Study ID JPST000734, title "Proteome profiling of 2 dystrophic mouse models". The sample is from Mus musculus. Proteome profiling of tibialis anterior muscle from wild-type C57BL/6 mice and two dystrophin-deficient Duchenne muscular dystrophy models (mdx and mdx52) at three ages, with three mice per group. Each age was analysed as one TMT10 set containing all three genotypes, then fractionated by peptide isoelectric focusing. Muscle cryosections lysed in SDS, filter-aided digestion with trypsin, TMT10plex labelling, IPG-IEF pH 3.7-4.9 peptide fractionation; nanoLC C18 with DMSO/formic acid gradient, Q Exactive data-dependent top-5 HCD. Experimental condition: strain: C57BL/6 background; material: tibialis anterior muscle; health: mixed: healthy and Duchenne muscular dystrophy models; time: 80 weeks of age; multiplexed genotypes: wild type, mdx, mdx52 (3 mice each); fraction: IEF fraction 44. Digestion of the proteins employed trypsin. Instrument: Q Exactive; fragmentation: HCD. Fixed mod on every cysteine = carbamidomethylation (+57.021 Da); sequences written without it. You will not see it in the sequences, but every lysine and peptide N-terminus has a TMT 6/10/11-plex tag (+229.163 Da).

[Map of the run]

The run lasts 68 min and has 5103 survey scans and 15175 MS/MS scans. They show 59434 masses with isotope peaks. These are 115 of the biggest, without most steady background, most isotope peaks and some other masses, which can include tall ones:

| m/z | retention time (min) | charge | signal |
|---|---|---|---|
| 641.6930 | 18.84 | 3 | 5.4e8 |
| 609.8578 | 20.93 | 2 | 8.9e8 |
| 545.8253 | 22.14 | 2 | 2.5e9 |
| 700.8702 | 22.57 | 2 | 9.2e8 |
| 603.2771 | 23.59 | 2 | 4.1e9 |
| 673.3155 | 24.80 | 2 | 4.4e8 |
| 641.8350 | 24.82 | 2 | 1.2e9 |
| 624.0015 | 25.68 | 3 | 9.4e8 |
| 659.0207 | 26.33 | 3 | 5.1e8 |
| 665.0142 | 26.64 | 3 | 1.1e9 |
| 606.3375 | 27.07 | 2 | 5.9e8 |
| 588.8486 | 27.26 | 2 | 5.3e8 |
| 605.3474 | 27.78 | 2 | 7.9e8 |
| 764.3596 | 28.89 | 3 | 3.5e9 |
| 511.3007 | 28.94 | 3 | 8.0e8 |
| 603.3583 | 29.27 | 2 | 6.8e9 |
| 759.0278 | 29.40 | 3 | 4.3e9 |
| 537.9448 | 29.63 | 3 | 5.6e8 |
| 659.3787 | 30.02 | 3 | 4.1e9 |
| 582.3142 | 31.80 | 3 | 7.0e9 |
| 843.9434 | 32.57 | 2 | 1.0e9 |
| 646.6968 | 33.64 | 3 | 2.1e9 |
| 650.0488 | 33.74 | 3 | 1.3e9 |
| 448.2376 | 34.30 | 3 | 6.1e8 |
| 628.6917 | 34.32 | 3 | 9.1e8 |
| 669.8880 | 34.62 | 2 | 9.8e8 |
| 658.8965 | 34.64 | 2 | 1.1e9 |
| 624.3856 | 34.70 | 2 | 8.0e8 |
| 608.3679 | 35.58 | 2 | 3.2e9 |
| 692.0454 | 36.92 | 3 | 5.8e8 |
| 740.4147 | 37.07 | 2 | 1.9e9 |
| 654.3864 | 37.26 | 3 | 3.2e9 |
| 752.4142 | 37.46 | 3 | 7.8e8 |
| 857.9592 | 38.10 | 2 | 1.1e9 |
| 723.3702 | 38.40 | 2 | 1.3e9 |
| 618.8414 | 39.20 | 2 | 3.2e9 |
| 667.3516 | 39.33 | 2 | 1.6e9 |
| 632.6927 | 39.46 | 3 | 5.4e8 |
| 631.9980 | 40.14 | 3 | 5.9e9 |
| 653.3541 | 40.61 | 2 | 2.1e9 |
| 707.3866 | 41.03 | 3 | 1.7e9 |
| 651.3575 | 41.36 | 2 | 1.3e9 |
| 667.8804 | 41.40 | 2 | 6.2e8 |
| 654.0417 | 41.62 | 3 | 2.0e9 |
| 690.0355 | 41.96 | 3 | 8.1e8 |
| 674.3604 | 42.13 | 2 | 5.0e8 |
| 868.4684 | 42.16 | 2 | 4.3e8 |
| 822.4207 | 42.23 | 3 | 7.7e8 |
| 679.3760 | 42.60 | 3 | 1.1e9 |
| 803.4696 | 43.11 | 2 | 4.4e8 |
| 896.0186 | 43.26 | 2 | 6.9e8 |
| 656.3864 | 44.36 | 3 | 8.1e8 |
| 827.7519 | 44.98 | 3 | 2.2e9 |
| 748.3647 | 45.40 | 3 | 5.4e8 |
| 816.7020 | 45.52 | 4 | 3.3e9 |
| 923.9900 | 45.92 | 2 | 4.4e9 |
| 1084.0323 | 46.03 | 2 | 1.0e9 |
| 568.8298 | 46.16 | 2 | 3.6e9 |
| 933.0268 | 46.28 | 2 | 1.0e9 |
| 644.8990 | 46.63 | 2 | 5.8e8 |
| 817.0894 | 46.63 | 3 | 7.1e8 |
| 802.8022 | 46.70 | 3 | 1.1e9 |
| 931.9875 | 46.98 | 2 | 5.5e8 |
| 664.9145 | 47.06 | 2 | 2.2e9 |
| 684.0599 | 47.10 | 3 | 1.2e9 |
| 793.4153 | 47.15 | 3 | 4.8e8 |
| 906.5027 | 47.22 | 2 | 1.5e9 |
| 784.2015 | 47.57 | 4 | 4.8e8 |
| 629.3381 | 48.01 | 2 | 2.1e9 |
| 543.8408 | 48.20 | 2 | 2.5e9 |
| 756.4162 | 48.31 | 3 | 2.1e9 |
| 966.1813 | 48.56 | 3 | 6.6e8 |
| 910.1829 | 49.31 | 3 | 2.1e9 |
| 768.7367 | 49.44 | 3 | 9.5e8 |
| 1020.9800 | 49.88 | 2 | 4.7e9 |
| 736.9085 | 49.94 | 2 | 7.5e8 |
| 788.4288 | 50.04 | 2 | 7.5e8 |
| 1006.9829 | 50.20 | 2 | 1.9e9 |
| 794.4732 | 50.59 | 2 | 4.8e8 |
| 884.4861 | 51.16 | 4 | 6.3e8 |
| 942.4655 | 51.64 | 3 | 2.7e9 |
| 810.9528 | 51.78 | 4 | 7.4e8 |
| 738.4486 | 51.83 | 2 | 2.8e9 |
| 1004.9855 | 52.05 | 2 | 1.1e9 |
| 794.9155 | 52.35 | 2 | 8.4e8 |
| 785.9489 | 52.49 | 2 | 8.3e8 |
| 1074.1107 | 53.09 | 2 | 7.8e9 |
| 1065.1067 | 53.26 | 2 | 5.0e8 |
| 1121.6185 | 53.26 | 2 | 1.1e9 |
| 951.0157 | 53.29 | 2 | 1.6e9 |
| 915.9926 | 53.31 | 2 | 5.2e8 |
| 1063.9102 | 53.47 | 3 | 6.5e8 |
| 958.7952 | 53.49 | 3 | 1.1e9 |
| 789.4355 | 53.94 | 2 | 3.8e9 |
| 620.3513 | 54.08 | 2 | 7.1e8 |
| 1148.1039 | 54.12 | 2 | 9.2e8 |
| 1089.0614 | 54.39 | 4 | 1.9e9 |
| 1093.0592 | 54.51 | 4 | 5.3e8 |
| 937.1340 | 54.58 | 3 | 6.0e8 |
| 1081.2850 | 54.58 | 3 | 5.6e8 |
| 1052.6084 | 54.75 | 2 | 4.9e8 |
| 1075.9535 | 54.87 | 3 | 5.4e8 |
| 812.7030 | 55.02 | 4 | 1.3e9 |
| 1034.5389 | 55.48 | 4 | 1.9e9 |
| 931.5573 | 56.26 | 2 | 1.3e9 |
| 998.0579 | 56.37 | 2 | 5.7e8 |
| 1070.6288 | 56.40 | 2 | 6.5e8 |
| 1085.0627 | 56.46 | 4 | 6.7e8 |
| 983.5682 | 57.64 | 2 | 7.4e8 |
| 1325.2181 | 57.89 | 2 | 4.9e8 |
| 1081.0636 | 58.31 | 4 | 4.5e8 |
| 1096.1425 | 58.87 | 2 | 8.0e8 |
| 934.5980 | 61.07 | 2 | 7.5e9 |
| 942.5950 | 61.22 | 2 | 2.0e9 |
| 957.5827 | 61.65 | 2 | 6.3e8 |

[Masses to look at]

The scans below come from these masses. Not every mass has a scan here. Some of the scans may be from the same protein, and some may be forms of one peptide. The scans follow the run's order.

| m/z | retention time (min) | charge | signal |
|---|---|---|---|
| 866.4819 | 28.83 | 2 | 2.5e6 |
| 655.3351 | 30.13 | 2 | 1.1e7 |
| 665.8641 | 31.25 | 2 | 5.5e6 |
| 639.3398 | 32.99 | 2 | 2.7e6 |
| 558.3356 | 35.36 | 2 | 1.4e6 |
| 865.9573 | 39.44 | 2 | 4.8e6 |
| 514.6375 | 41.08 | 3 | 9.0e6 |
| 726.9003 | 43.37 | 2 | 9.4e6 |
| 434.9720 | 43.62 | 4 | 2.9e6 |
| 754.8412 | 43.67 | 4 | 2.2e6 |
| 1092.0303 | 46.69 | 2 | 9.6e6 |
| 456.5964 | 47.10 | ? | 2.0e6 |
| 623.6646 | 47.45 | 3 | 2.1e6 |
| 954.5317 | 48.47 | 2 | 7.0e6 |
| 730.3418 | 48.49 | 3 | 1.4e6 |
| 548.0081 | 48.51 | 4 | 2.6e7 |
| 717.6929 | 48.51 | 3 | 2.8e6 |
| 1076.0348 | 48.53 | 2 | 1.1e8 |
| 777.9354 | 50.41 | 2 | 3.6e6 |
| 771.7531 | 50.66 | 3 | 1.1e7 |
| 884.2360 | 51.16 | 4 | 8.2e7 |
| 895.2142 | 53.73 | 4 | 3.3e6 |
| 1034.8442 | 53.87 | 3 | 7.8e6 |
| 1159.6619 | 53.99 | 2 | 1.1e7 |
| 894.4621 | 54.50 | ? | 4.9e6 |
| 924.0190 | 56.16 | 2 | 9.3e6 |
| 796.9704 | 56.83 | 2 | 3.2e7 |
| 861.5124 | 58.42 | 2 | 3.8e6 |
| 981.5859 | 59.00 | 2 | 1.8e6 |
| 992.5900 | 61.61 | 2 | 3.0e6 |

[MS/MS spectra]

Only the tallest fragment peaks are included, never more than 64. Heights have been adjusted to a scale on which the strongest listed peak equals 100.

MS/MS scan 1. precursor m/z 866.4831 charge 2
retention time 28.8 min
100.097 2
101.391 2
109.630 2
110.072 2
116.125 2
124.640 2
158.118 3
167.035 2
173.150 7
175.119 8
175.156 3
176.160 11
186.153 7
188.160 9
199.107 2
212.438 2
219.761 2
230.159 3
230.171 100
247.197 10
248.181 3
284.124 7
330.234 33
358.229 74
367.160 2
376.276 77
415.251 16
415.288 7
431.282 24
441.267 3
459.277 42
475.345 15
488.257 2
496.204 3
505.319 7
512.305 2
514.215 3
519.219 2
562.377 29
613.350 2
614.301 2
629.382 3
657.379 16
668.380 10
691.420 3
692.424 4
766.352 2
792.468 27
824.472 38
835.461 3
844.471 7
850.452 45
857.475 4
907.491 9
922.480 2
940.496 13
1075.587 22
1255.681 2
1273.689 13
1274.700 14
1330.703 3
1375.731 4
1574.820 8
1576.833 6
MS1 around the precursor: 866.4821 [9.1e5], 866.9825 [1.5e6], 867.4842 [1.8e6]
Top candidate: QTPTPADTESVK
Confidence: 0.99
Ions assigned: 199.107 [internal-TP], 230.171 [cleaved tag], 284.124 [internal-PAD], 330.234 [a(1)], 358.229 [b(1)], 376.276 [y(1)], 431.282 [a(2)], 441.267 [b(2)-H2O], 459.277 [b(2)], 475.345 [y(2)], 514.215 [internal-PADTE], 562.377 [y(3)], 629.382 [a(4)], 657.379 [b(4)], 691.420 [y(4)], 792.468 [y(5)], 857.475 [p-H2O++], 907.491 [y(6)], 922.480 [b(7)-H2O], 940.496 [b(7)], 1075.587 [y(8)], 1255.681 [y(10)-H2O], 1273.689 [y(10)], 1274.700 [y(10) isotope]

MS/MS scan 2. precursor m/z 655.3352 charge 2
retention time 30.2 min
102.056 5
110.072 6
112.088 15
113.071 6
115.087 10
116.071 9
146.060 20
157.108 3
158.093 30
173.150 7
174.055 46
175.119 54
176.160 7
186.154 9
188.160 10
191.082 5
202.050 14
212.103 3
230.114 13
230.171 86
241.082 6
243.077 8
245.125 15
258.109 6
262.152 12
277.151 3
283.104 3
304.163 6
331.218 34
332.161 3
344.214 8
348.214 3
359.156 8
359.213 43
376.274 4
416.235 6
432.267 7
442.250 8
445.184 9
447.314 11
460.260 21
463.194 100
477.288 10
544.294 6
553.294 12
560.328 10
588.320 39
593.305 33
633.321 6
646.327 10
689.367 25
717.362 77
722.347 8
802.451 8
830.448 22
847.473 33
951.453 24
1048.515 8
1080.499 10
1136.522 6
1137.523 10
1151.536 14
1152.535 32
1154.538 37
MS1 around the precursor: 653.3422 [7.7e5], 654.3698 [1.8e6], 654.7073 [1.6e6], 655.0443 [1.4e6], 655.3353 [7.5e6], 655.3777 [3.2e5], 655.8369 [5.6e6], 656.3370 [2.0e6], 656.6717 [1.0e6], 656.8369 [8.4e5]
Top candidate: ETQELW(+31.99)SR
Confidence: 0.90
Ions assigned: 102.056 [Imm-E], 112.088 [Imm-R-NH3], 157.108 [y(1)-H2O], 158.093 [y(1)-NH3], 175.119 [y(1)], 212.103 [internal-TQ-H2O], 230.114 [internal-TQ], 230.171 [cleaved tag], 245.125 [y(2)-NH3], 258.109 [internal-QE], 262.152 [y(2)], 331.218 [a(1)], 332.161 [internal-LW(+31.99)], 359.156 [internal-TQE], 359.213 [b(1)], 432.267 [a(2)], 442.250 [b(2)-H2O], 460.260 [b(2)], 463.194 [y(3)-NH3], 560.328 [a(3)], 588.320 [b(3)], 593.305 [y(4)], 646.327 [p-H2O++], 689.367 [a(4)], 717.362 [b(4)], 722.347 [y(5)], 802.451 [a(5)], 830.448 [b(5)], 951.453 [y(7)], 1048.515 [b(6)]

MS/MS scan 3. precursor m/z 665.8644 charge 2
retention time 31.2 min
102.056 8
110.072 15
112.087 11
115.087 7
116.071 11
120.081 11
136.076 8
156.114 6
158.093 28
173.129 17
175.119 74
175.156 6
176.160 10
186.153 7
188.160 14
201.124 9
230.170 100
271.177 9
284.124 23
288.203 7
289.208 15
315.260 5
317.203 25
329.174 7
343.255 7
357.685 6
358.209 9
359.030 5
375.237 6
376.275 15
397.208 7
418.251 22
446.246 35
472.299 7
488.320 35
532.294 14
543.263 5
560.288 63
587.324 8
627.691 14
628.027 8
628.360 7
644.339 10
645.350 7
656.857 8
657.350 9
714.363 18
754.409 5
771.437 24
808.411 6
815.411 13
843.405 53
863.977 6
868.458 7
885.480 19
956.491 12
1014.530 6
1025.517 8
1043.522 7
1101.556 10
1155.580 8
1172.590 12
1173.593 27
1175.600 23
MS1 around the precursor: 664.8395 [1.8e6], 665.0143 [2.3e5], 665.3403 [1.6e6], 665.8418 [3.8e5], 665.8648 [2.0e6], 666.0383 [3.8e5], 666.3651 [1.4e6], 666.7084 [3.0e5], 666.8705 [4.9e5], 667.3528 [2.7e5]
Top candidate: SENPGEISLR
Confidence: 0.99
Ions assigned: 102.056 [Imm-E], 112.087 [Imm-R-NH3], 158.093 [y(1)-NH3], 173.129 [internal-IS-CO], 175.119 [y(1)], 201.124 [internal-IS], 230.170 [cleaved tag], 271.177 [y(2)-NH3], 284.124 [internal-PGE], 288.203 [y(2)], 289.208 [a(1)], 317.203 [b(1)], 358.209 [y(3)-NH3], 375.237 [y(3)], 397.208 [internal-PGEI], 418.251 [a(2)], 446.246 [b(2)], 488.320 [y(4)], 532.294 [a(3)], 543.263 [b(3)-NH3], 560.288 [b(3)], 656.857 [p-H2O++], 714.363 [b(5)], 754.409 [y(7)-NH3], 771.437 [y(7)], 815.411 [a(6)], 843.405 [b(6)], 868.458 [y(8)-NH3], 885.480 [y(8)], 956.491 [b(7)], 1014.530 [y(9)], 1025.517 [b(8)-H2O], 1043.522 [b(8)]

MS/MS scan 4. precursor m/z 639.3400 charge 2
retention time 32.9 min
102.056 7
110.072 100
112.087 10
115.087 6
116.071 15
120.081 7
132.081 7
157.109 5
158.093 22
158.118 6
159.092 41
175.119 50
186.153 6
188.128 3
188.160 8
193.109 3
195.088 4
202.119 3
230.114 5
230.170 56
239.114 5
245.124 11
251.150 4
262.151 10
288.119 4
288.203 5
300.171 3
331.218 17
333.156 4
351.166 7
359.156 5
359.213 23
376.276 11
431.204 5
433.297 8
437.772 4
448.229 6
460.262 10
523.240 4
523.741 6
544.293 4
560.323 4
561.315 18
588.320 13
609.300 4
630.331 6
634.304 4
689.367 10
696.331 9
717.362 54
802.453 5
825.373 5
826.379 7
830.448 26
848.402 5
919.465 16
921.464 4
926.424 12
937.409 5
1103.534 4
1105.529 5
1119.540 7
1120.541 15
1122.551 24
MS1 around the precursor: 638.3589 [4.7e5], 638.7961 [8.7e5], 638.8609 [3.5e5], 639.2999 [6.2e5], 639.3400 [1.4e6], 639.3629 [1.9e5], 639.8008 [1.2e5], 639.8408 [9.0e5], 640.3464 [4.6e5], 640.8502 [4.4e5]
Compared with scan 2, the neutral mass is about 31.99 Da lighter. Shared peaks include scan 2's b(1), b(2), b(3), b(4), b(5), y(1) and y(2). Moved by the same mass: scan 2's y(4) to 561.315, y(7) to 919.465.
Top candidate: ETQELWSR
Confidence: 0.99
Ions assigned: 102.056 [Imm-E], 112.087 [Imm-R-NH3], 157.109 [y(1)-H2O], 158.093 [y(1)-NH3], 159.092 [Imm-W], 175.119 [y(1)], 202.119 [internal-TQ-CO], 230.114 [internal-TQ], 230.170 [cleaved tag], 245.124 [y(2)-NH3], 262.151 [y(2)], 300.171 [internal-LW], 331.218 [a(1)], 359.156 [internal-TQE], 359.213 [b(1)], 431.204 [y(3)-NH3], 448.229 [y(3)], 460.262 [b(2)], 544.293 [y(4)-NH3], 560.323 [a(3)], 561.315 [y(4)], 588.320 [b(3)], 630.331 [p-H2O++], 689.367 [a(4)], 717.362 [b(4)], 802.453 [a(5)], 830.448 [b(5)], 919.465 [y(7)]

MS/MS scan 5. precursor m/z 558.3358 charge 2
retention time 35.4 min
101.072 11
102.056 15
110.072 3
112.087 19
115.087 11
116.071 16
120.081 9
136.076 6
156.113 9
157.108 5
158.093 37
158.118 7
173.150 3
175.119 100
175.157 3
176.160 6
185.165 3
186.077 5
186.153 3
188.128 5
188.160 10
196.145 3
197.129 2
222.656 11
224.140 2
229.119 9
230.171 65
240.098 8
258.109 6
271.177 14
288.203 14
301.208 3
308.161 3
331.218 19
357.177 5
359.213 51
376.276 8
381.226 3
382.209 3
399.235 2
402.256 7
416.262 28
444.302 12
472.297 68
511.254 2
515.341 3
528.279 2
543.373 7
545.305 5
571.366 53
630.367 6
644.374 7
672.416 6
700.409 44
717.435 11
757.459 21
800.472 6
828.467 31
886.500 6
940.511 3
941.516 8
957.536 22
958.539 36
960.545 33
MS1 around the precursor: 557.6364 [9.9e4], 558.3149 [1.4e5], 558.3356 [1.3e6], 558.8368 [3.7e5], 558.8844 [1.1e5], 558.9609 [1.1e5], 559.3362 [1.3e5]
Top candidate: ELVEQLR
Confidence: 0.99
Ions assigned: 101.072 [Imm-Q], 102.056 [Imm-E], 112.087 [Imm-R-NH3], 157.108 [y(1)-H2O], 158.093 [y(1)-NH3], 175.119 [y(1)], 229.119 [internal-VE], 230.171 [cleaved tag], 240.098 [internal-EQ-H2O], 258.109 [internal-EQ], 271.177 [y(2)-NH3], 288.203 [y(2)], 331.218 [a(1)], 357.177 [internal-VEQ], 359.213 [b(1)], 399.235 [y(3)-NH3], 416.262 [y(3)], 444.302 [a(2)], 472.297 [b(2)], 528.279 [y(4)-NH3], 543.373 [a(3)], 545.305 [y(4)], 571.366 [b(3)], 644.374 [y(5)], 672.416 [a(4)], 700.409 [b(4)], 757.459 [y(6)], 800.472 [a(5)], 828.467 [b(5)]

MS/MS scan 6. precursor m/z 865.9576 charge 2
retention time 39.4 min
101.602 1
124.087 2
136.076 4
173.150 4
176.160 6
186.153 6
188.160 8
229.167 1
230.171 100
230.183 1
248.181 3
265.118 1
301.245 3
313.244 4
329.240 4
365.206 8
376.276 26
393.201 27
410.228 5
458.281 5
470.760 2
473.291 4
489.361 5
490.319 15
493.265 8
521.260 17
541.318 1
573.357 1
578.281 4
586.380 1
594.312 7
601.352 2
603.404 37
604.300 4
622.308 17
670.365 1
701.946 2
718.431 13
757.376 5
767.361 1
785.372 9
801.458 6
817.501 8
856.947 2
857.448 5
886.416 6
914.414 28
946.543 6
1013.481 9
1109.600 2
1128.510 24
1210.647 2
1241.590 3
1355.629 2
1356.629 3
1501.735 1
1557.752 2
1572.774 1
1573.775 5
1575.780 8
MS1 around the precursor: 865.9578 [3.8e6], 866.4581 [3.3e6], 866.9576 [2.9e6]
Top candidate: M(+31.99)QTYEVDLNK
Confidence: 0.90
Ions assigned: 136.076 [Imm-Y], 230.171 [cleaved tag], 265.118 [internal-TY], 365.206 [a(1)], 376.276 [y(1)], 393.201 [b(1)], 473.291 [y(2)-NH3], 490.319 [y(2)], 493.265 [a(2)], 521.260 [b(2)], 586.380 [y(3)-NH3], 594.312 [a(3)], 603.404 [y(3)], 604.300 [b(3)-H2O], 622.308 [b(3)], 718.431 [y(4)], 757.376 [a(4)], 767.361 [b(4)-H2O], 785.372 [b(4)], 817.501 [y(5)], 856.947 [p-H2O++], 857.448 [p-NH3++], 886.416 [a(5)], 914.414 [b(5)], 946.543 [y(6)], 1013.481 [b(6)], 1109.600 [y(7)], 1128.510 [b(7)], 1210.647 [y(8)], 1241.590 [b(8)], 1355.629 [b(9)], 1356.629 [b(9) isotope]

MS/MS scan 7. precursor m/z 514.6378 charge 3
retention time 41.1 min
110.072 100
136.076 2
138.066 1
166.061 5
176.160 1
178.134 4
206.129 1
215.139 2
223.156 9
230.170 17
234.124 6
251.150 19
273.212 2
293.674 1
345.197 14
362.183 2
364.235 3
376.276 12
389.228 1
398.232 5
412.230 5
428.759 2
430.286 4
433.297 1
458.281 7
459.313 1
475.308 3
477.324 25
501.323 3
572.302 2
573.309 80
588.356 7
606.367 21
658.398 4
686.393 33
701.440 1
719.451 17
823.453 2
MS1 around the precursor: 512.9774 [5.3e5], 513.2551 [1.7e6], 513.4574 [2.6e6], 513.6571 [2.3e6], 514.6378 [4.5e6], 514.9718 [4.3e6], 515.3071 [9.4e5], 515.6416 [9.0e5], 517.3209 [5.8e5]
Top candidate: DIDLHLETK
Confidence: 0.99
Ions assigned: 110.072 [Imm-H], 223.156 [internal-LH-CO], 230.170 [cleaved tag], 251.150 [internal-LH], 345.197 [b(1)], 364.235 [internal-LHL], 376.276 [y(1)], 412.230 [b(5)++], 428.759 [y(5)++], 430.286 [a(2)], 458.281 [b(2)], 459.313 [y(2)-H2O], 477.324 [y(2)], 573.309 [b(3)], 588.356 [y(3)-H2O], 606.367 [y(3)], 658.398 [a(4)], 686.393 [b(4)], 701.440 [y(4)-H2O], 719.451 [y(4)], 823.453 [b(5)]

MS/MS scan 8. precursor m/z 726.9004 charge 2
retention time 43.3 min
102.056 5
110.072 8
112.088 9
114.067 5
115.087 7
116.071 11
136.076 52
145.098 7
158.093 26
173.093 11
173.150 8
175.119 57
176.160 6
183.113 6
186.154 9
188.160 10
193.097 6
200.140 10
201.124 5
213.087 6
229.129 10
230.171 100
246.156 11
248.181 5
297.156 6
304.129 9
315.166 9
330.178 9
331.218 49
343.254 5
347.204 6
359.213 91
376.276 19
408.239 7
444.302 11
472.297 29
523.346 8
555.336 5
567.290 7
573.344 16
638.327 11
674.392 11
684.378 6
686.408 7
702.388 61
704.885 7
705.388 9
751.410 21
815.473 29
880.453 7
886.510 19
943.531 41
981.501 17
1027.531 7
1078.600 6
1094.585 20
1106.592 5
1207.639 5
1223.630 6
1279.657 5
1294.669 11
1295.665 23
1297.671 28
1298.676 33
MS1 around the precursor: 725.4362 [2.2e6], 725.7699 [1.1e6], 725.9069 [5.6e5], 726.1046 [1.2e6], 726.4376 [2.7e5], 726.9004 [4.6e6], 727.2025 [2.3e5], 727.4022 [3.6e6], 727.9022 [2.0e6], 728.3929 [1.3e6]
Top candidate: EITELAGYTAR
Confidence: 0.99
Ions assigned: 102.056 [Imm-E], 112.088 [Imm-R-NH3], 136.076 [Imm-Y], 145.098 [internal-TA-CO], 158.093 [y(1)-NH3], 173.093 [internal-TA], 175.119 [y(1)], 229.129 [y(2)-NH3], 230.171 [cleaved tag], 246.156 [y(2)], 330.178 [y(3)-NH3], 331.218 [a(1)], 347.204 [y(3)], 359.213 [b(1)], 444.302 [a(2)], 472.297 [b(2)], 555.336 [b(3)-H2O], 567.290 [y(5)], 573.344 [b(3)], 638.327 [y(6)], 674.392 [a(4)], 684.378 [b(4)-H2O], 702.388 [b(4)], 751.410 [y(7)], 815.473 [b(5)], 880.453 [y(8)], 886.510 [b(6)], 943.531 [b(7)], 981.501 [y(9)], 1078.600 [a(8)], 1094.585 [y(10)], 1106.592 [b(8)], 1207.639 [b(9)]

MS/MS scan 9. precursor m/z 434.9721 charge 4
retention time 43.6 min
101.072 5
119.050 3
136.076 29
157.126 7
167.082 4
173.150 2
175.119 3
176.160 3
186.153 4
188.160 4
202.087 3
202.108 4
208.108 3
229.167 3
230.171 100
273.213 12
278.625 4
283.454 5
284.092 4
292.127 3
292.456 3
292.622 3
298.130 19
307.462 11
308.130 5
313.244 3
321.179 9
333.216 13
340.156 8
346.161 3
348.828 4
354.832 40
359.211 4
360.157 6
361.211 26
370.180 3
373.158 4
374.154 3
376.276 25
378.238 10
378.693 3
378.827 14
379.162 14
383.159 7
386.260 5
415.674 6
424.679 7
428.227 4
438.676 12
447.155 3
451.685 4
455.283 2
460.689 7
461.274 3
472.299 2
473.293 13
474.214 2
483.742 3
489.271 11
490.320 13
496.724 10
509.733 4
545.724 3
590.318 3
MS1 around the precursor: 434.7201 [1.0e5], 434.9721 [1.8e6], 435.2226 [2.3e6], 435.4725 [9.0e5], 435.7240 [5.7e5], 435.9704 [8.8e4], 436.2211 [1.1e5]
Top candidate: MQTYEVDLNK plus a calcium ion in place of two protons (+37.947 Da), site not determined
Confidence: 0.90
Ions assigned: 101.072 [Imm-Q], 136.076 [Imm-Y], 230.171 [cleaved tag], 333.216 [a(1)], 361.211 [b(1)], 370.180 [y(4)-NH3++], 376.276 [y(1)], 378.693 [y(4)++], 428.227 [y(5)++], 461.274 [a(2)], 473.293 [y(2)-NH3], 483.742 [y(6)-H2O++], 489.271 [b(2)], 490.320 [y(2)], 590.318 [b(3)]

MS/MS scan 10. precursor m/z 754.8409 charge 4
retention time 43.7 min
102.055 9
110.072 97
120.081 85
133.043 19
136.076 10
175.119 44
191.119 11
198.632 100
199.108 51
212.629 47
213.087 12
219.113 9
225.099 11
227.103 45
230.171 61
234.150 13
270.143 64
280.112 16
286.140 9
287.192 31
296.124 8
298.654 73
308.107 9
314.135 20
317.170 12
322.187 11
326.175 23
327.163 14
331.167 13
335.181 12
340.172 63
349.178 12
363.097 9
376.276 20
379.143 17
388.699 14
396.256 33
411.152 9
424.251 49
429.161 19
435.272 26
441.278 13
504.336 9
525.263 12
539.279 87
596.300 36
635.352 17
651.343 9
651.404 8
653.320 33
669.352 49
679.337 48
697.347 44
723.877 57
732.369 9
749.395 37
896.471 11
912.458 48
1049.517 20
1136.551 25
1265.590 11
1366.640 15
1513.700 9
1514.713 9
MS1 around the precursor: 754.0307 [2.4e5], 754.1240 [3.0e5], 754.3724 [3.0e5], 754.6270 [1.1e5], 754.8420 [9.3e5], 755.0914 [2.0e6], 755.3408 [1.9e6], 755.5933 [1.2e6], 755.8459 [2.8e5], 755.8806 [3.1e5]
Top candidate: GHDGTPESDCFAFTESHYNAELFR
Confidence: 0.99
Ions assigned: 102.055 [Imm-E], 110.072 [Imm-H], 120.081 [Imm-F], 133.043 [Imm-C(cam)], 136.076 [Imm-Y], 175.119 [y(1)], 191.119 [internal-FA-CO], 199.108 [internal-TP], 212.629 [b(2)++], 219.113 [internal-FA], 225.099 [internal-SH], 227.103 [internal-PE], 230.171 [cleaved tag], 270.143 [b(3)++], 280.112 [internal-CF-CO], 287.192 [b(1)], 296.124 [internal-PES-H2O], 298.654 [b(4)++], 308.107 [internal-CF], 314.135 [internal-PES], 322.187 [y(2)], 340.172 [b(5)-H2O++], 349.178 [b(5)++], 363.097 [internal-SDC], 379.143 [internal-CFA], 388.699 [b(6)-H2O++], 396.256 [a(2)], 424.251 [b(2)], 429.161 [internal-PESD], 435.272 [y(3)], 525.263 [y(8)++], 539.279 [b(3)], 596.300 [b(4)], 635.352 [y(5)], 669.352 [a(5)], 679.337 [b(5)-H2O], 697.347 [b(5)], 732.369 [y(6)-NH3], 749.395 [y(6)], 912.458 [y(7)], 1049.517 [y(8)], 1136.551 [y(9)], 1265.590 [y(10)], 1366.640 [y(11)], 1513.700 [y(12)], 1514.713 [y(12) isotope]

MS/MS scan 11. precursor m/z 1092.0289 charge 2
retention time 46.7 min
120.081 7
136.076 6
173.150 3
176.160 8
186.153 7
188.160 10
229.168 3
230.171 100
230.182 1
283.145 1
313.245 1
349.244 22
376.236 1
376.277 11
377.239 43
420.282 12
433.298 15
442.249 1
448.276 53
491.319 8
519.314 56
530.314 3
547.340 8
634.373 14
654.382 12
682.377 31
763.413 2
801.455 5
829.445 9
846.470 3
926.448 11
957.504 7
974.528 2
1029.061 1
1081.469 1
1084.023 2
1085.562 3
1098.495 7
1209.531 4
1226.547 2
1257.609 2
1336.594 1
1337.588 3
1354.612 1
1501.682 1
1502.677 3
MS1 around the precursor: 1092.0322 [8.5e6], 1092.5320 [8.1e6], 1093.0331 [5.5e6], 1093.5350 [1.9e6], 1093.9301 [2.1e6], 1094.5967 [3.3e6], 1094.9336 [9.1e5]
Top candidate: FAAYFQQGDM(+31.99)ESNGK
Confidence: 0.90
Ions assigned: 120.081 [Imm-F], 136.076 [Imm-Y], 230.171 [cleaved tag], 349.244 [a(1)], 376.277 [y(1)], 377.239 [b(1)], 420.282 [a(2)], 433.298 [y(2)], 448.276 [b(2)], 491.319 [a(3)], 519.314 [b(3)], 530.314 [y(3)-NH3], 547.340 [y(3)], 634.373 [y(4)], 654.382 [a(4)], 682.377 [b(4)], 763.413 [y(5)], 801.455 [a(5)], 829.445 [b(5)], 926.448 [y(6)], 957.504 [b(6)], 1081.469 [y(8)-NH3], 1085.562 [b(7)], 1098.495 [y(8)], 1209.531 [y(9)-NH3], 1226.547 [y(9)], 1257.609 [b(9)], 1336.594 [y(10)-H2O], 1337.588 [y(10)-NH3], 1354.612 [y(10)], 1501.682 [y(11)]

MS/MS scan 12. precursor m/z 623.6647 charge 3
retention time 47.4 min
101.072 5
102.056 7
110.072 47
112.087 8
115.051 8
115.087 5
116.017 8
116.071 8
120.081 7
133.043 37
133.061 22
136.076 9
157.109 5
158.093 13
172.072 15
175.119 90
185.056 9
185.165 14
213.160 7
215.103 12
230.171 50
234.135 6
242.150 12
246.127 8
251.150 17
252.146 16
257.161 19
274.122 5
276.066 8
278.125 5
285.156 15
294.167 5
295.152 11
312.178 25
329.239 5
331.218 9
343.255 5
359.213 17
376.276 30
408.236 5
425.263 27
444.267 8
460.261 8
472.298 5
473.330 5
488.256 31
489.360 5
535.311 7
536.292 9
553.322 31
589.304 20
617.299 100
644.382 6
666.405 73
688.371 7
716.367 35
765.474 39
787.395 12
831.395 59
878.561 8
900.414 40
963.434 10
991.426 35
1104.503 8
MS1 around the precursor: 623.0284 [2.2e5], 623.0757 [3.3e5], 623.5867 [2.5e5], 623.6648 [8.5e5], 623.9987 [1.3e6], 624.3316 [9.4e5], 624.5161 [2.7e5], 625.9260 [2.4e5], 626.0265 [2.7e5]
Top candidate: EEEVDCLVLQLHR
Confidence: 0.99
Ions assigned: 101.072 [Imm-Q], 102.056 [Imm-E], 110.072 [Imm-H], 112.087 [Imm-R-NH3], 133.043 [Imm-C(cam)], 157.109 [y(1)-H2O], 158.093 [y(1)-NH3], 175.119 [y(1)], 185.165 [internal-LV-CO], 213.160 [internal-LV], 215.103 [internal-VD], 230.171 [cleaved tag], 242.150 [internal-LQ], 246.127 [internal-CL-CO], 251.150 [internal-LH], 274.122 [internal-CL], 276.066 [internal-DC], 294.167 [y(2)-H2O], 295.152 [y(2)-NH3], 312.178 [y(2)], 331.218 [a(1)], 359.213 [b(1)], 408.236 [y(3)-NH3], 425.263 [y(3)], 460.261 [a(2)], 488.256 [b(2)], 535.311 [y(4)-H2O], 536.292 [y(4)-NH3], 553.322 [y(4)], 589.304 [a(3)], 617.299 [b(3)], 666.405 [y(5)], 688.371 [a(4)], 716.367 [b(4)], 765.474 [y(6)], 831.395 [b(5)], 878.561 [y(7)], 963.434 [a(6)], 991.426 [b(6)], 1104.503 [b(7)]

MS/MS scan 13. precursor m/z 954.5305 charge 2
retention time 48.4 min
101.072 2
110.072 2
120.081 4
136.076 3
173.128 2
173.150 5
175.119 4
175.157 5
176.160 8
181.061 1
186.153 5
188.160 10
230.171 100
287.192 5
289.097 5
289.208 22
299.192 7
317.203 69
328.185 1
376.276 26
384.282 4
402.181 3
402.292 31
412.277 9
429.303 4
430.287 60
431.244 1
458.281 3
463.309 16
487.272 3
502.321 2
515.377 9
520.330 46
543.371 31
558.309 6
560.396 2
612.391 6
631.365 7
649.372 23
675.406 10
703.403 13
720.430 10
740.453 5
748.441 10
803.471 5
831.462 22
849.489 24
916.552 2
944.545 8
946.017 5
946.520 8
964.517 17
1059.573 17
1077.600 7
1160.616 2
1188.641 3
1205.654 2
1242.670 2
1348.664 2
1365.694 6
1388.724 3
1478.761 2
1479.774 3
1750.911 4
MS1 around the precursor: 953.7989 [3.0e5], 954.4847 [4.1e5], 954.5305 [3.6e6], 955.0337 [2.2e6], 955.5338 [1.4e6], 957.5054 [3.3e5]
Top candidate: SIICQIDTVEGSK
Confidence: 0.99
Ions assigned: 101.072 [Imm-Q], 230.171 [cleaved tag], 289.097 [internal-CQ], 289.208 [a(1)], 317.203 [b(1)], 376.276 [y(1)], 402.181 [internal-ICQ], 402.292 [a(2)], 412.277 [b(2)-H2O], 430.287 [b(2)], 463.309 [y(2)], 502.321 [y(3)-H2O], 515.377 [a(3)], 520.330 [y(3)], 543.371 [b(3)], 631.365 [y(4)-H2O], 649.372 [y(4)], 675.406 [a(4)], 703.403 [b(4)], 748.441 [y(5)], 803.471 [a(5)], 831.462 [b(5)], 849.489 [y(6)], 916.552 [a(6)], 944.545 [b(6)], 946.017 [p-NH3++], 946.520 [p-NH3++ isotope], 964.517 [y(7)], 1059.573 [b(7)], 1077.600 [y(8)], 1160.616 [b(8)], 1188.641 [y(9)-NH3], 1205.654 [y(9)], 1242.670 [b(9)-NH3], 1348.664 [y(10)-NH3], 1365.694 [y(10)], 1388.724 [b(10)], 1478.761 [y(11)]

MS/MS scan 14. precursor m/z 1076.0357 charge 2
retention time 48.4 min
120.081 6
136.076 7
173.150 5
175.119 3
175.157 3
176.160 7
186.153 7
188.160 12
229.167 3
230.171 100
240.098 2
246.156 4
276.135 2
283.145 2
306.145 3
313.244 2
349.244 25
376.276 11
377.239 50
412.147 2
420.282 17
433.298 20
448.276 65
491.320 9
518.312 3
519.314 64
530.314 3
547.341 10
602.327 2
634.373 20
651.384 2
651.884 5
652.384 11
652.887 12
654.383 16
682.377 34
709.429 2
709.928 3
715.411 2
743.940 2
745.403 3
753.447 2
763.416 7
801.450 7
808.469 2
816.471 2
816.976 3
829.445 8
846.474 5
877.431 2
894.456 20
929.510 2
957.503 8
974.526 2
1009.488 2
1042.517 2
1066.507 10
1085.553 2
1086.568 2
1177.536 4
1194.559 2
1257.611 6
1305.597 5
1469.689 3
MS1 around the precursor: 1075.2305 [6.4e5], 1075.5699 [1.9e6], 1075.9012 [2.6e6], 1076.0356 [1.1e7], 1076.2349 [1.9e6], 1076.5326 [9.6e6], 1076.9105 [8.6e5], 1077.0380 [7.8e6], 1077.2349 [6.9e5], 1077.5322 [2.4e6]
Compared with scan 11, this peptide measures about 31.99 Da lighter. Recurring here: that scan's b(5), b(6), b(9), y(1), y(2), y(3), y(4) and y(5). Shifted by that mass: that scan's y(6) to 894.456, y(8) to 1066.507, y(9) to 1194.559, y(11) to 1469.689.
Top candidate: FAAYFQQGDMESNGK
Confidence: 0.99
Ions assigned: 120.081 [Imm-F], 136.076 [Imm-Y], 230.171 [cleaved tag], 276.135 [internal-FQ], 306.145 [internal-AAY], 349.244 [a(1)], 376.276 [y(1)], 377.239 [b(1)], 420.282 [a(2)], 433.298 [y(2)], 448.276 [b(2)], 491.320 [a(3)], 519.314 [b(3)], 530.314 [y(3)-NH3], 547.341 [y(3)], 634.373 [y(4)], 654.383 [a(4)], 682.377 [b(4)], 745.403 [y(5)-H2O], 763.416 [y(5)], 801.450 [a(5)], 829.445 [b(5)], 877.431 [y(6)-NH3], 894.456 [y(6)], 929.510 [a(6)], 957.503 [b(6)], 1009.488 [y(7)], 1066.507 [y(8)], 1177.536 [y(9)-NH3], 1194.559 [y(9)], 1257.611 [b(9)], 1305.597 [y(10)-NH3], 1469.689 [y(11)]

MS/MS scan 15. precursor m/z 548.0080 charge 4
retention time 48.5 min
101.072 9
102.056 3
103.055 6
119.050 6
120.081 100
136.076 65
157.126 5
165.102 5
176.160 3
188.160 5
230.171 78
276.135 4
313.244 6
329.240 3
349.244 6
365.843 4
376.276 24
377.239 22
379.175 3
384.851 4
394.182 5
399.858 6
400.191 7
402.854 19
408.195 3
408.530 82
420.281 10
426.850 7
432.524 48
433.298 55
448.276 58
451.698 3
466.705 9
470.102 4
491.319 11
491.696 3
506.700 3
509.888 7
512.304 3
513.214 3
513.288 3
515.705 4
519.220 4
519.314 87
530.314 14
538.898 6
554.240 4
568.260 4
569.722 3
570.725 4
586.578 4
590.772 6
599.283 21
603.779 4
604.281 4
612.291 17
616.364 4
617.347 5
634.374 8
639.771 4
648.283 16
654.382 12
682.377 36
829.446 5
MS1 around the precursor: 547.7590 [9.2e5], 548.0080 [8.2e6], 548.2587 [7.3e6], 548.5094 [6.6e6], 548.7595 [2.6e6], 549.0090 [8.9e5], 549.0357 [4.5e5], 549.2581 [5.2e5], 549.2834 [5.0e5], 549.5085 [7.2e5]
Relative to scan 14, this peptide measures about 37.95 Da heavier. The peaks in common include scan 14's b(1), b(2), b(3), b(4), b(5), y(1), y(2) and y(4).
Top candidate: FAAYFQQGDMESNGK with a calcium ion in place of two protons (+37.947 Da); the site is not settled
Confidence: 0.90
Ions assigned: 101.072 [Imm-Q], 120.081 [Imm-F], 136.076 [Imm-Y], 230.171 [cleaved tag], 276.135 [internal-FQ], 349.244 [a(1)], 376.276 [y(1)], 377.239 [b(1)], 420.281 [a(2)], 433.298 [y(2)], 448.276 [b(2)], 466.705 [y(6)++], 491.319 [a(3)], 515.705 [y(7)-NH3++], 519.314 [b(3)], 530.314 [y(3)-NH3], 616.364 [y(4)-H2O], 617.347 [y(4)-NH3], 634.374 [y(4)], 654.382 [a(4)], 682.377 [b(4)], 829.446 [b(5)]

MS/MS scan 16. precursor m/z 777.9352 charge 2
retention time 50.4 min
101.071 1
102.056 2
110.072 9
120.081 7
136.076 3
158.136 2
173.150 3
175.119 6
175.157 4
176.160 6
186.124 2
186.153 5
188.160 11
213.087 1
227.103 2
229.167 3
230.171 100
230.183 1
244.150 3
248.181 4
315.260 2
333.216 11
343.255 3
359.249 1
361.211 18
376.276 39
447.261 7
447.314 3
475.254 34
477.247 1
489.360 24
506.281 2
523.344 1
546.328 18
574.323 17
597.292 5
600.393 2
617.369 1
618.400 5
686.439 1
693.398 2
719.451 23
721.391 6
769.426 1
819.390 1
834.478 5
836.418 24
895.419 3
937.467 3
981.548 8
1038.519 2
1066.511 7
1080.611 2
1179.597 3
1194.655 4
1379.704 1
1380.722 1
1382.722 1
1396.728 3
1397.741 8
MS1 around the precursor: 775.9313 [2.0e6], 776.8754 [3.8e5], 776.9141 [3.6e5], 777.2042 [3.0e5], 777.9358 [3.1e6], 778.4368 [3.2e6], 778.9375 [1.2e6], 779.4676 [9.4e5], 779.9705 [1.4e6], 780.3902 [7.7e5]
Top candidate: MNVFDTELK
Confidence: 0.99
Ions assigned: 102.056 [Imm-E], 120.081 [Imm-F], 230.171 [cleaved tag], 333.216 [a(1)], 359.249 [y(1)-NH3], 361.211 [b(1)], 376.276 [y(1)], 447.261 [a(2)], 475.254 [b(2)], 489.360 [y(2)], 546.328 [a(3)], 574.323 [b(3)], 600.393 [y(3)-H2O], 618.400 [y(3)], 693.398 [a(4)], 719.451 [y(4)], 721.391 [b(4)], 769.426 [p-NH3++], 819.390 [b(5)-NH3], 834.478 [y(5)], 836.418 [b(5)], 937.467 [b(6)], 981.548 [y(6)], 1038.519 [a(7)], 1066.511 [b(7)], 1080.611 [y(7)], 1179.597 [b(8)], 1194.655 [y(8)]

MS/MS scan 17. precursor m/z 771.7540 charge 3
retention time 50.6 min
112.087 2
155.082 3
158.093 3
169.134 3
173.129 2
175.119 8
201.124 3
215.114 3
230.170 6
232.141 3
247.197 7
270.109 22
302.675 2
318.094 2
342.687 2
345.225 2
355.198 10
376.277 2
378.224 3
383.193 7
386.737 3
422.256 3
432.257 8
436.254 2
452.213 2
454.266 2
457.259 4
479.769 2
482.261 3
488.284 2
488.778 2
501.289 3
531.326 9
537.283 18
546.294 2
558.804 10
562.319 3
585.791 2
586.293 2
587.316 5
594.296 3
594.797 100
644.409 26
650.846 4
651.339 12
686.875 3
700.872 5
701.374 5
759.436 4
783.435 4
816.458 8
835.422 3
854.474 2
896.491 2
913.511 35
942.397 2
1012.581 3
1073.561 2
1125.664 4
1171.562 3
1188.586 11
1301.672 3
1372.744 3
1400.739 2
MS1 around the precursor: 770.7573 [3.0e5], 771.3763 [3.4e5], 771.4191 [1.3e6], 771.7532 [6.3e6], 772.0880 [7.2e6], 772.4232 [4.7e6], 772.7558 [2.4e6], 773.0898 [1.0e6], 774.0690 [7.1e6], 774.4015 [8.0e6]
Top candidate: W(+31.99)RPVASDDIVPGDIVSIGR
Confidence: 0.90
Ions assigned: 112.087 [Imm-R-NH3], 155.082 [internal-PG], 158.093 [y(1)-NH3], 173.129 [internal-SI-CO], 175.119 [y(1)], 201.124 [internal-SI], 215.114 [y(2)-NH3], 230.170 [cleaved tag], 232.141 [y(2)], 270.109 [internal-PGD], 302.675 [b(2)++], 318.094 [internal-SDD], 342.687 [b(3)-NH3++], 345.225 [y(3)], 355.198 [internal-PVAS], 383.193 [internal-PGDI], 432.257 [y(4)], 436.254 [b(5)++], 457.259 [y(9)++], 479.769 [b(6)++], 482.261 [internal-PGDIV], 531.326 [y(5)], 537.283 [b(7)++], 585.791 [b(8)-H2O++], 586.293 [b(8)-H2O++ isotope], 587.316 [b(2)-NH3], 594.797 [b(8)++], 644.409 [y(6)], 651.339 [b(9)++], 700.872 [b(10)++], 701.374 [b(10)++ isotope], 759.436 [y(7)], 783.435 [b(4)-NH3], 816.458 [y(8)], 835.422 [b(13)++], 854.474 [b(5)-NH3], 896.491 [y(9)-NH3], 913.511 [y(9)], 1012.581 [y(10)], 1073.561 [b(7)], 1125.664 [y(11)], 1171.562 [b(8)-NH3], 1188.586 [b(8)], 1301.672 [b(9)], 1372.744 [a(10)], 1400.739 [b(10)]

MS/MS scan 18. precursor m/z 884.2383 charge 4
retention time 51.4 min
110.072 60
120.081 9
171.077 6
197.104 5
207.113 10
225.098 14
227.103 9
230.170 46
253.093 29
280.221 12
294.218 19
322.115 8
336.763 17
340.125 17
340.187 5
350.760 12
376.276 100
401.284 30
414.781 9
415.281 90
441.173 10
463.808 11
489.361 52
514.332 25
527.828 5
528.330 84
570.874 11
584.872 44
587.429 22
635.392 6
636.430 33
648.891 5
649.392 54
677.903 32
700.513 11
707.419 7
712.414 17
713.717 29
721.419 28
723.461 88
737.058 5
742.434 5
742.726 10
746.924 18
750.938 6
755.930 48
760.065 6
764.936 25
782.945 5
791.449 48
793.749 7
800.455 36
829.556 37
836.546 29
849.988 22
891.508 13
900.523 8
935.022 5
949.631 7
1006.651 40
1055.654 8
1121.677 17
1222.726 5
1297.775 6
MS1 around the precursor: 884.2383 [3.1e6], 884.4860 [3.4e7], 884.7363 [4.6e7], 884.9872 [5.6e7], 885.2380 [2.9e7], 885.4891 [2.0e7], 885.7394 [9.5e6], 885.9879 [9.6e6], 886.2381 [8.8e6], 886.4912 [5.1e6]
Top candidate: KIEPELEGSSAVTSHDSSTNGLISFIK
Confidence: 0.99
Ions assigned: 110.072 [Imm-H], 120.081 [Imm-F], 197.104 [internal-SH-CO], 225.098 [internal-SH], 227.103 [internal-EP], 230.170 [cleaved tag], 253.093 [internal-HD], 294.218 [b(1)++], 322.115 [internal-SHD-H2O], 340.125 [internal-SHD], 340.187 [internal-IEP], 350.760 [b(2)++], 376.276 [y(1)], 415.281 [b(3)++], 441.173 [internal-TSHD], 463.808 [b(4)++], 489.361 [y(2)], 528.330 [b(5)++], 584.872 [b(6)++], 587.429 [b(1)], 636.430 [y(3)], 649.392 [b(7)++], 677.903 [b(8)++], 700.513 [b(2)], 712.414 [b(9)-H2O++], 713.717 [b(16)+++], 721.419 [b(9)++], 723.461 [y(4)], 742.726 [b(17)+++], 764.936 [b(10)++], 791.449 [b(11)-H2O++], 800.455 [b(11)++], 829.556 [b(3)], 836.546 [y(5)], 849.988 [b(12)++], 891.508 [b(13)-H2O++], 935.022 [b(14)-H2O++], 949.631 [y(6)], 1006.651 [y(7)], 1055.654 [b(5)], 1297.775 [b(7)]

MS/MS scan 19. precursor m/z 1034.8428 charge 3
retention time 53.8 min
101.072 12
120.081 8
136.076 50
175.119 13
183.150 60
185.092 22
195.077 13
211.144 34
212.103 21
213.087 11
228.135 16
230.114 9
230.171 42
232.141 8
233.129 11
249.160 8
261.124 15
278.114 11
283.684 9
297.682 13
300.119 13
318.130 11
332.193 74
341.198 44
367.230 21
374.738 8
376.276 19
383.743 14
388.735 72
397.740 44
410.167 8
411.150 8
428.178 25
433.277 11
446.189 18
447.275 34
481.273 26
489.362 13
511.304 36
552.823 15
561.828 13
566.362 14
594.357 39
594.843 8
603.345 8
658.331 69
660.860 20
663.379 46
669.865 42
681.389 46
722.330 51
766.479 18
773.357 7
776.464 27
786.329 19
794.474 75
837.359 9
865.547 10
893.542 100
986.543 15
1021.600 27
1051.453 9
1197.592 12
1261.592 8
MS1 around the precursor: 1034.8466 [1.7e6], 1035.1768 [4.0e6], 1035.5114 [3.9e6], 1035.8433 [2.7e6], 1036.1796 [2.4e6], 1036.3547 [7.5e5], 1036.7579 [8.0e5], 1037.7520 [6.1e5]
Top candidate: HGGLSLVQTTDYIYPIVDDPYM(+15.99)M(+15.99)GR
Confidence: 0.98
Ions assigned: 101.072 [Imm-Q], 136.076 [Imm-Y], 175.119 [y(1)], 183.150 [internal-PI-CO], 185.092 [internal-DP-CO], 211.144 [internal-PI], 212.103 [internal-QT-H2O], 213.087 [internal-DP], 228.135 [internal-VQ], 230.114 [internal-QT], 230.171 [cleaved tag], 232.141 [y(2)], 233.129 [internal-YP-CO], 261.124 [internal-YP], 297.682 [b(4)++], 300.119 [internal-TTD-H2O], 318.130 [internal-TTD], 332.193 [b(5)-H2O++], 341.198 [b(5)++], 367.230 [b(1)], 388.735 [b(6)-H2O++], 397.740 [b(6)++], 446.189 [internal-QTTD], 447.275 [b(7)++], 481.273 [b(3)], 511.304 [b(8)++], 552.823 [b(9)-H2O++], 561.828 [b(9)++], 566.362 [a(4)], 594.357 [b(4)], 603.345 [b(10)-H2O++], 660.860 [b(11)-H2O++], 663.379 [b(5)-H2O], 669.865 [b(11)++], 681.389 [b(5)], 722.330 [y(6)-CH4SO], 766.479 [a(6)], 776.464 [b(6)-H2O], 786.329 [y(6)], 794.474 [b(6)], 837.359 [y(7)-CH4SO], 865.547 [a(7)], 893.542 [b(7)], 1021.600 [b(8)], 1051.453 [y(9)-CH4SO], 1261.592 [y(11)-CH4SO]

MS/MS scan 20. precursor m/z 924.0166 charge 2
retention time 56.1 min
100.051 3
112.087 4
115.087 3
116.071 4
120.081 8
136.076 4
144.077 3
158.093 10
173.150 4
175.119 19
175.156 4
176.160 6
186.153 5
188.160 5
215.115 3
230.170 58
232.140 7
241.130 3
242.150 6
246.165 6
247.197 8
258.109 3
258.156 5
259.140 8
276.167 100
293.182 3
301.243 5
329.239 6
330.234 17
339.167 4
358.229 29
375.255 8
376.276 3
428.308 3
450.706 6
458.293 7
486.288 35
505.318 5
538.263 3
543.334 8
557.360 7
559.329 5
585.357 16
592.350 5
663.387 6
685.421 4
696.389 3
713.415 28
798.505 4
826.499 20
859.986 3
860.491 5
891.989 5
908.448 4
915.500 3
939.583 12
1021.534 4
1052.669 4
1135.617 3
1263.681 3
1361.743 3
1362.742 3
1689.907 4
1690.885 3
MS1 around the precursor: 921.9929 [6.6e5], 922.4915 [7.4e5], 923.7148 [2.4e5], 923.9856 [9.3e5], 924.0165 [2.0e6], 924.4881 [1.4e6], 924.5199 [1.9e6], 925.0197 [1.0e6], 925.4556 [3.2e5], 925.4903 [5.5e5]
Top candidate: QQVQILLQEFDTR
Confidence: 0.99
Ions assigned: 112.087 [Imm-R-NH3], 120.081 [Imm-F], 158.093 [y(1)-NH3], 175.119 [y(1)], 230.170 [cleaved tag], 242.150 [internal-QI], 258.109 [internal-QE], 258.156 [y(2)-H2O], 259.140 [y(2)-NH3], 276.167 [y(2)], 330.234 [a(1)], 358.229 [b(1)], 458.293 [a(2)], 486.288 [b(2)], 538.263 [y(4)], 557.360 [a(3)], 585.357 [b(3)], 685.421 [a(4)], 696.389 [b(4)-NH3], 713.415 [b(4)], 798.505 [a(5)], 826.499 [b(5)], 908.448 [y(7)], 915.500 [p-NH3++], 939.583 [b(6)], 1021.534 [y(8)], 1052.669 [b(7)], 1361.743 [y(11)], 1362.742 [y(11) isotope]

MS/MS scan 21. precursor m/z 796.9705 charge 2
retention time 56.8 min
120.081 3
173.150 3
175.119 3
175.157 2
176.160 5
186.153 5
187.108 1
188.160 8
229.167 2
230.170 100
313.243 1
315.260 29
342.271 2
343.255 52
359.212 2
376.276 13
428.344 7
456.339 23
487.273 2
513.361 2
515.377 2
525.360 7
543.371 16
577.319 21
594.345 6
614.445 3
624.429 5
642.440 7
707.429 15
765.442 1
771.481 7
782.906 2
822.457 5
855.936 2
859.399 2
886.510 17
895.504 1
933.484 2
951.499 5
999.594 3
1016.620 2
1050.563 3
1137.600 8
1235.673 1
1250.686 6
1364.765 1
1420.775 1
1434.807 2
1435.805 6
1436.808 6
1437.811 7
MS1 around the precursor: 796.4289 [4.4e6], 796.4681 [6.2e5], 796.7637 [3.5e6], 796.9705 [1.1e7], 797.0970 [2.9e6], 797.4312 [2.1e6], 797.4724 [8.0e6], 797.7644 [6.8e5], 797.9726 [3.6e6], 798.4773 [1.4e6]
Top candidate: LISVEDLW(+31.99)K
Confidence: 0.90
Ions assigned: 187.108 [internal-SV], 230.170 [cleaved tag], 315.260 [a(1)], 343.255 [b(1)], 376.276 [y(1)], 428.344 [a(2)], 456.339 [b(2)], 515.377 [a(3)], 525.360 [b(3)-H2O], 543.371 [b(3)], 577.319 [y(2)-NH3], 594.345 [y(2)], 614.445 [a(4)], 624.429 [b(4)-H2O], 642.440 [b(4)], 707.429 [y(3)], 771.481 [b(5)], 822.457 [y(4)], 886.510 [b(6)], 933.484 [y(5)-H2O], 951.499 [y(5)], 999.594 [b(7)], 1050.563 [y(6)], 1137.600 [y(7)], 1250.686 [y(8)]

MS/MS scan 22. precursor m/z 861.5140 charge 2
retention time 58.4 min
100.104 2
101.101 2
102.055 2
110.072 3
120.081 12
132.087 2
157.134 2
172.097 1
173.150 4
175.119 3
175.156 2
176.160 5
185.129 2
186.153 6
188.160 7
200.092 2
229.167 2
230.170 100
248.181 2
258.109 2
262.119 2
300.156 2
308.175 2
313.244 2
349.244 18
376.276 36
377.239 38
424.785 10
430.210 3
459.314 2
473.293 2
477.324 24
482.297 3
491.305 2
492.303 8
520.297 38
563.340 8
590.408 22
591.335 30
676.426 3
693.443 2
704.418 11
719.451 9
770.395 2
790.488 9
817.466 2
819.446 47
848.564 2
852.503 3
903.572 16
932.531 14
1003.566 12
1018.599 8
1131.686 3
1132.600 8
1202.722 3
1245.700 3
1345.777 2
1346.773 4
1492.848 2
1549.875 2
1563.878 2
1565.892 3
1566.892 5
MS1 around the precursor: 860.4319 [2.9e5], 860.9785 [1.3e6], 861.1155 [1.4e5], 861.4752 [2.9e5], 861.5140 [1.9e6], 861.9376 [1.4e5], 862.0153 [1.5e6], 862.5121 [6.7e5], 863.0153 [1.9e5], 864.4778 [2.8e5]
Top candidate: FE(+14.02)ALDLAELTK
Confidence: 0.90
Ions assigned: 102.055 [Imm-E], 120.081 [Imm-F], 157.134 [internal-AL-CO], 185.129 [internal-AL], 230.170 [cleaved tag], 300.156 [internal-ALD], 349.244 [a(1)], 376.276 [y(1)], 377.239 [b(1)], 459.314 [y(2)-H2O], 477.324 [y(2)], 492.303 [a(2)], 520.297 [b(2)], 563.340 [a(3)], 590.408 [y(3)], 591.335 [b(3)], 676.426 [a(4)], 704.418 [b(4)], 719.451 [y(4)], 790.488 [y(5)], 819.446 [b(5)], 852.503 [p-H2O++], 903.572 [y(6)], 932.531 [b(6)], 1003.566 [b(7)], 1018.599 [y(7)], 1131.686 [y(8)], 1132.600 [b(8)], 1202.722 [y(9)], 1245.700 [b(9)], 1345.777 [y(10)]

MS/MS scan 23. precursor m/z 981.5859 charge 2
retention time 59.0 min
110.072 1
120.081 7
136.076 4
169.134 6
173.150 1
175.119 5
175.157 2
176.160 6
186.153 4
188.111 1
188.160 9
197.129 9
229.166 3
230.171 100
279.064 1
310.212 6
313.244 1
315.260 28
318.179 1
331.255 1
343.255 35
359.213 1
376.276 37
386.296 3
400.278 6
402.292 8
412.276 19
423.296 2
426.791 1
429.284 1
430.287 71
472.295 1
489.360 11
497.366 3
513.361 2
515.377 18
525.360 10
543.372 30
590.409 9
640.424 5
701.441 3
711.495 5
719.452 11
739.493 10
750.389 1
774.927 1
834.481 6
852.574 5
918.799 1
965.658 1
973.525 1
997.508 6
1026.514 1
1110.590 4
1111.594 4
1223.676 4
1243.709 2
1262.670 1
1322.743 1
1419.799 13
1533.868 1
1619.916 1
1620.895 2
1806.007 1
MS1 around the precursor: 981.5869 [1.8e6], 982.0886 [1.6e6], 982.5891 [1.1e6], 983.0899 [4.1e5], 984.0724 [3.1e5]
Top candidate: ISLPVILM(+31.99)DETLK
Confidence: 0.90
Ions assigned: 169.134 [internal-PV-CO], 197.129 [internal-PV], 230.171 [cleaved tag], 279.064 [internal-M(+31.99)D], 310.212 [internal-LPV], 315.260 [a(1)], 343.255 [b(1)], 376.276 [y(1)], 402.292 [a(2)], 412.276 [b(2)-H2O], 423.296 [internal-LPVI], 430.287 [b(2)], 489.360 [y(2)], 515.377 [a(3)], 525.360 [b(3)-H2O], 543.372 [b(3)], 590.409 [y(3)], 640.424 [b(4)], 701.441 [y(4)-H2O], 711.495 [a(5)], 719.452 [y(4)], 739.493 [b(5)], 834.481 [y(5)], 852.574 [b(6)], 965.658 [b(7)], 997.508 [y(6)], 1110.590 [y(7)], 1111.594 [y(7) isotope], 1223.676 [y(8)], 1243.709 [b(9)], 1322.743 [y(9)], 1419.799 [y(10)], 1619.916 [y(12)]

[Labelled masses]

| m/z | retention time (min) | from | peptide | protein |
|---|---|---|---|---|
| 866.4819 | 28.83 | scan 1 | QTPTPADTESVK | Dst |
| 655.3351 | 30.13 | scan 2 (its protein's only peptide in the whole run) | ETQELW(+31.99)SR | Fn3k (rests on one peptide) |
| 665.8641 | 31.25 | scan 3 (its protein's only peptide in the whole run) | SENPGEISLR | Snx18 (rests on one peptide) |
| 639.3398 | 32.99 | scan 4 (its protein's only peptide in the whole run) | ETQELWSR | Fn3k (rests on one peptide) |
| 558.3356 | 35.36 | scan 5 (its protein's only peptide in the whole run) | ELVEQLR | Lrch1 (rests on one peptide) |
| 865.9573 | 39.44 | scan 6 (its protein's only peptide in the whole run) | M(+31.99)QTYEVDLNK | Sdhb (rests on one peptide) |
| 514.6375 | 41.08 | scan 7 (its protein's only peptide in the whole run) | DIDLHLETK | Tmem161b (rests on one peptide) |
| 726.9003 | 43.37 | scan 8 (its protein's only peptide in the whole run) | EITELAGYTAR | Abcd2 (rests on one peptide) |
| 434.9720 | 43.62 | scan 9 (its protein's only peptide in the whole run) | MQTYEVDLNK plus a calcium ion in place of two protons (+37.947 Da), site not determined | Sdhb (rests on one peptide) |
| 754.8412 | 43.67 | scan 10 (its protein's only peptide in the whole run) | GHDGTPESDCFAFTESHYNAELFR | Rabgap1 (rests on one peptide) |
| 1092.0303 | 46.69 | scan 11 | FAAYFQQGDM(+31.99)ESNGK | Gpi |
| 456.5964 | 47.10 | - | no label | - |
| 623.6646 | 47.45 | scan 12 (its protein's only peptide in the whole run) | EEEVDCLVLQLHR | Mif4gd (rests on one peptide) |
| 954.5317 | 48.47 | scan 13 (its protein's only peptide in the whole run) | SIICQIDTVEGSK | Vps13a (rests on one peptide) |
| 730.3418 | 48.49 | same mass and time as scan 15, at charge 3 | FAAYFQQGDMESNGK, carrying a calcium ion in place of two protons (+37.947 Da) at an undetermined site | Gpi |
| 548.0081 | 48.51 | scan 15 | FAAYFQQGDMESNGK plus a calcium ion in place of two protons (+37.947 Da), site not determined | Gpi |
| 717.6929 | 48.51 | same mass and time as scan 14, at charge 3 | FAAYFQQGDMESNGK | Gpi |
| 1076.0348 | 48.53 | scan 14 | FAAYFQQGDMESNGK | Gpi |
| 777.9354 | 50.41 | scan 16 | MNVFDTELK | Atp2a2 |
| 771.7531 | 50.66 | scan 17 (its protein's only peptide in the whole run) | W(+31.99)RPVASDDIVPGDIVSIGR | Atp13a1 (rests on one peptide) |
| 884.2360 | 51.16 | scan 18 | KIEPELEGSSAVTSHDSSTNGLISFIK | Gpi |
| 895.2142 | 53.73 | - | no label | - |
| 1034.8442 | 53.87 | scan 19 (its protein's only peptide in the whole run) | HGGLSLVQTTDYIYPIVDDPYM(+15.99)M(+15.99)GR | Sephs1 (rests on one peptide) |
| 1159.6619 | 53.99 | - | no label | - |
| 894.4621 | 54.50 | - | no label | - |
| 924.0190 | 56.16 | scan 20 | QQVQILLQEFDTR | Dst |
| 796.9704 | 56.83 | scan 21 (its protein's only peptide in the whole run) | LISVEDLW(+31.99)K | Stim1 (rests on one peptide) |
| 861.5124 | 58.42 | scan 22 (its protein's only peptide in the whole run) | FE(+14.02)ALDLAELTK | Fundc2 (rests on one peptide) |
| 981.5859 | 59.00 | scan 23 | ISLPVILM(+31.99)DETLK | Atp2a2 |
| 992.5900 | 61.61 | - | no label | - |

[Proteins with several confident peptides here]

- Scans 1 and 20: 2 peptides of Dystonin (Dst, Q91ZU6). These scans cover residues 4472-4483 and 4597-4609 of its 7393 residues.
- Scans 11, 14, 15 and 18: 2 peptides of Glucose-6-phosphate isomerase (Gpi, P06745). These scans cover residues 348-362 and 524-550 of its 558 residues.
- Scans 16 and 23: 2 peptides of Sarcoplasmic/endoplasmic reticulum calcium ATPase 2 (Atp2a2, O55143). These scans cover residues 452-460 and 972-984 of its 1044 residues.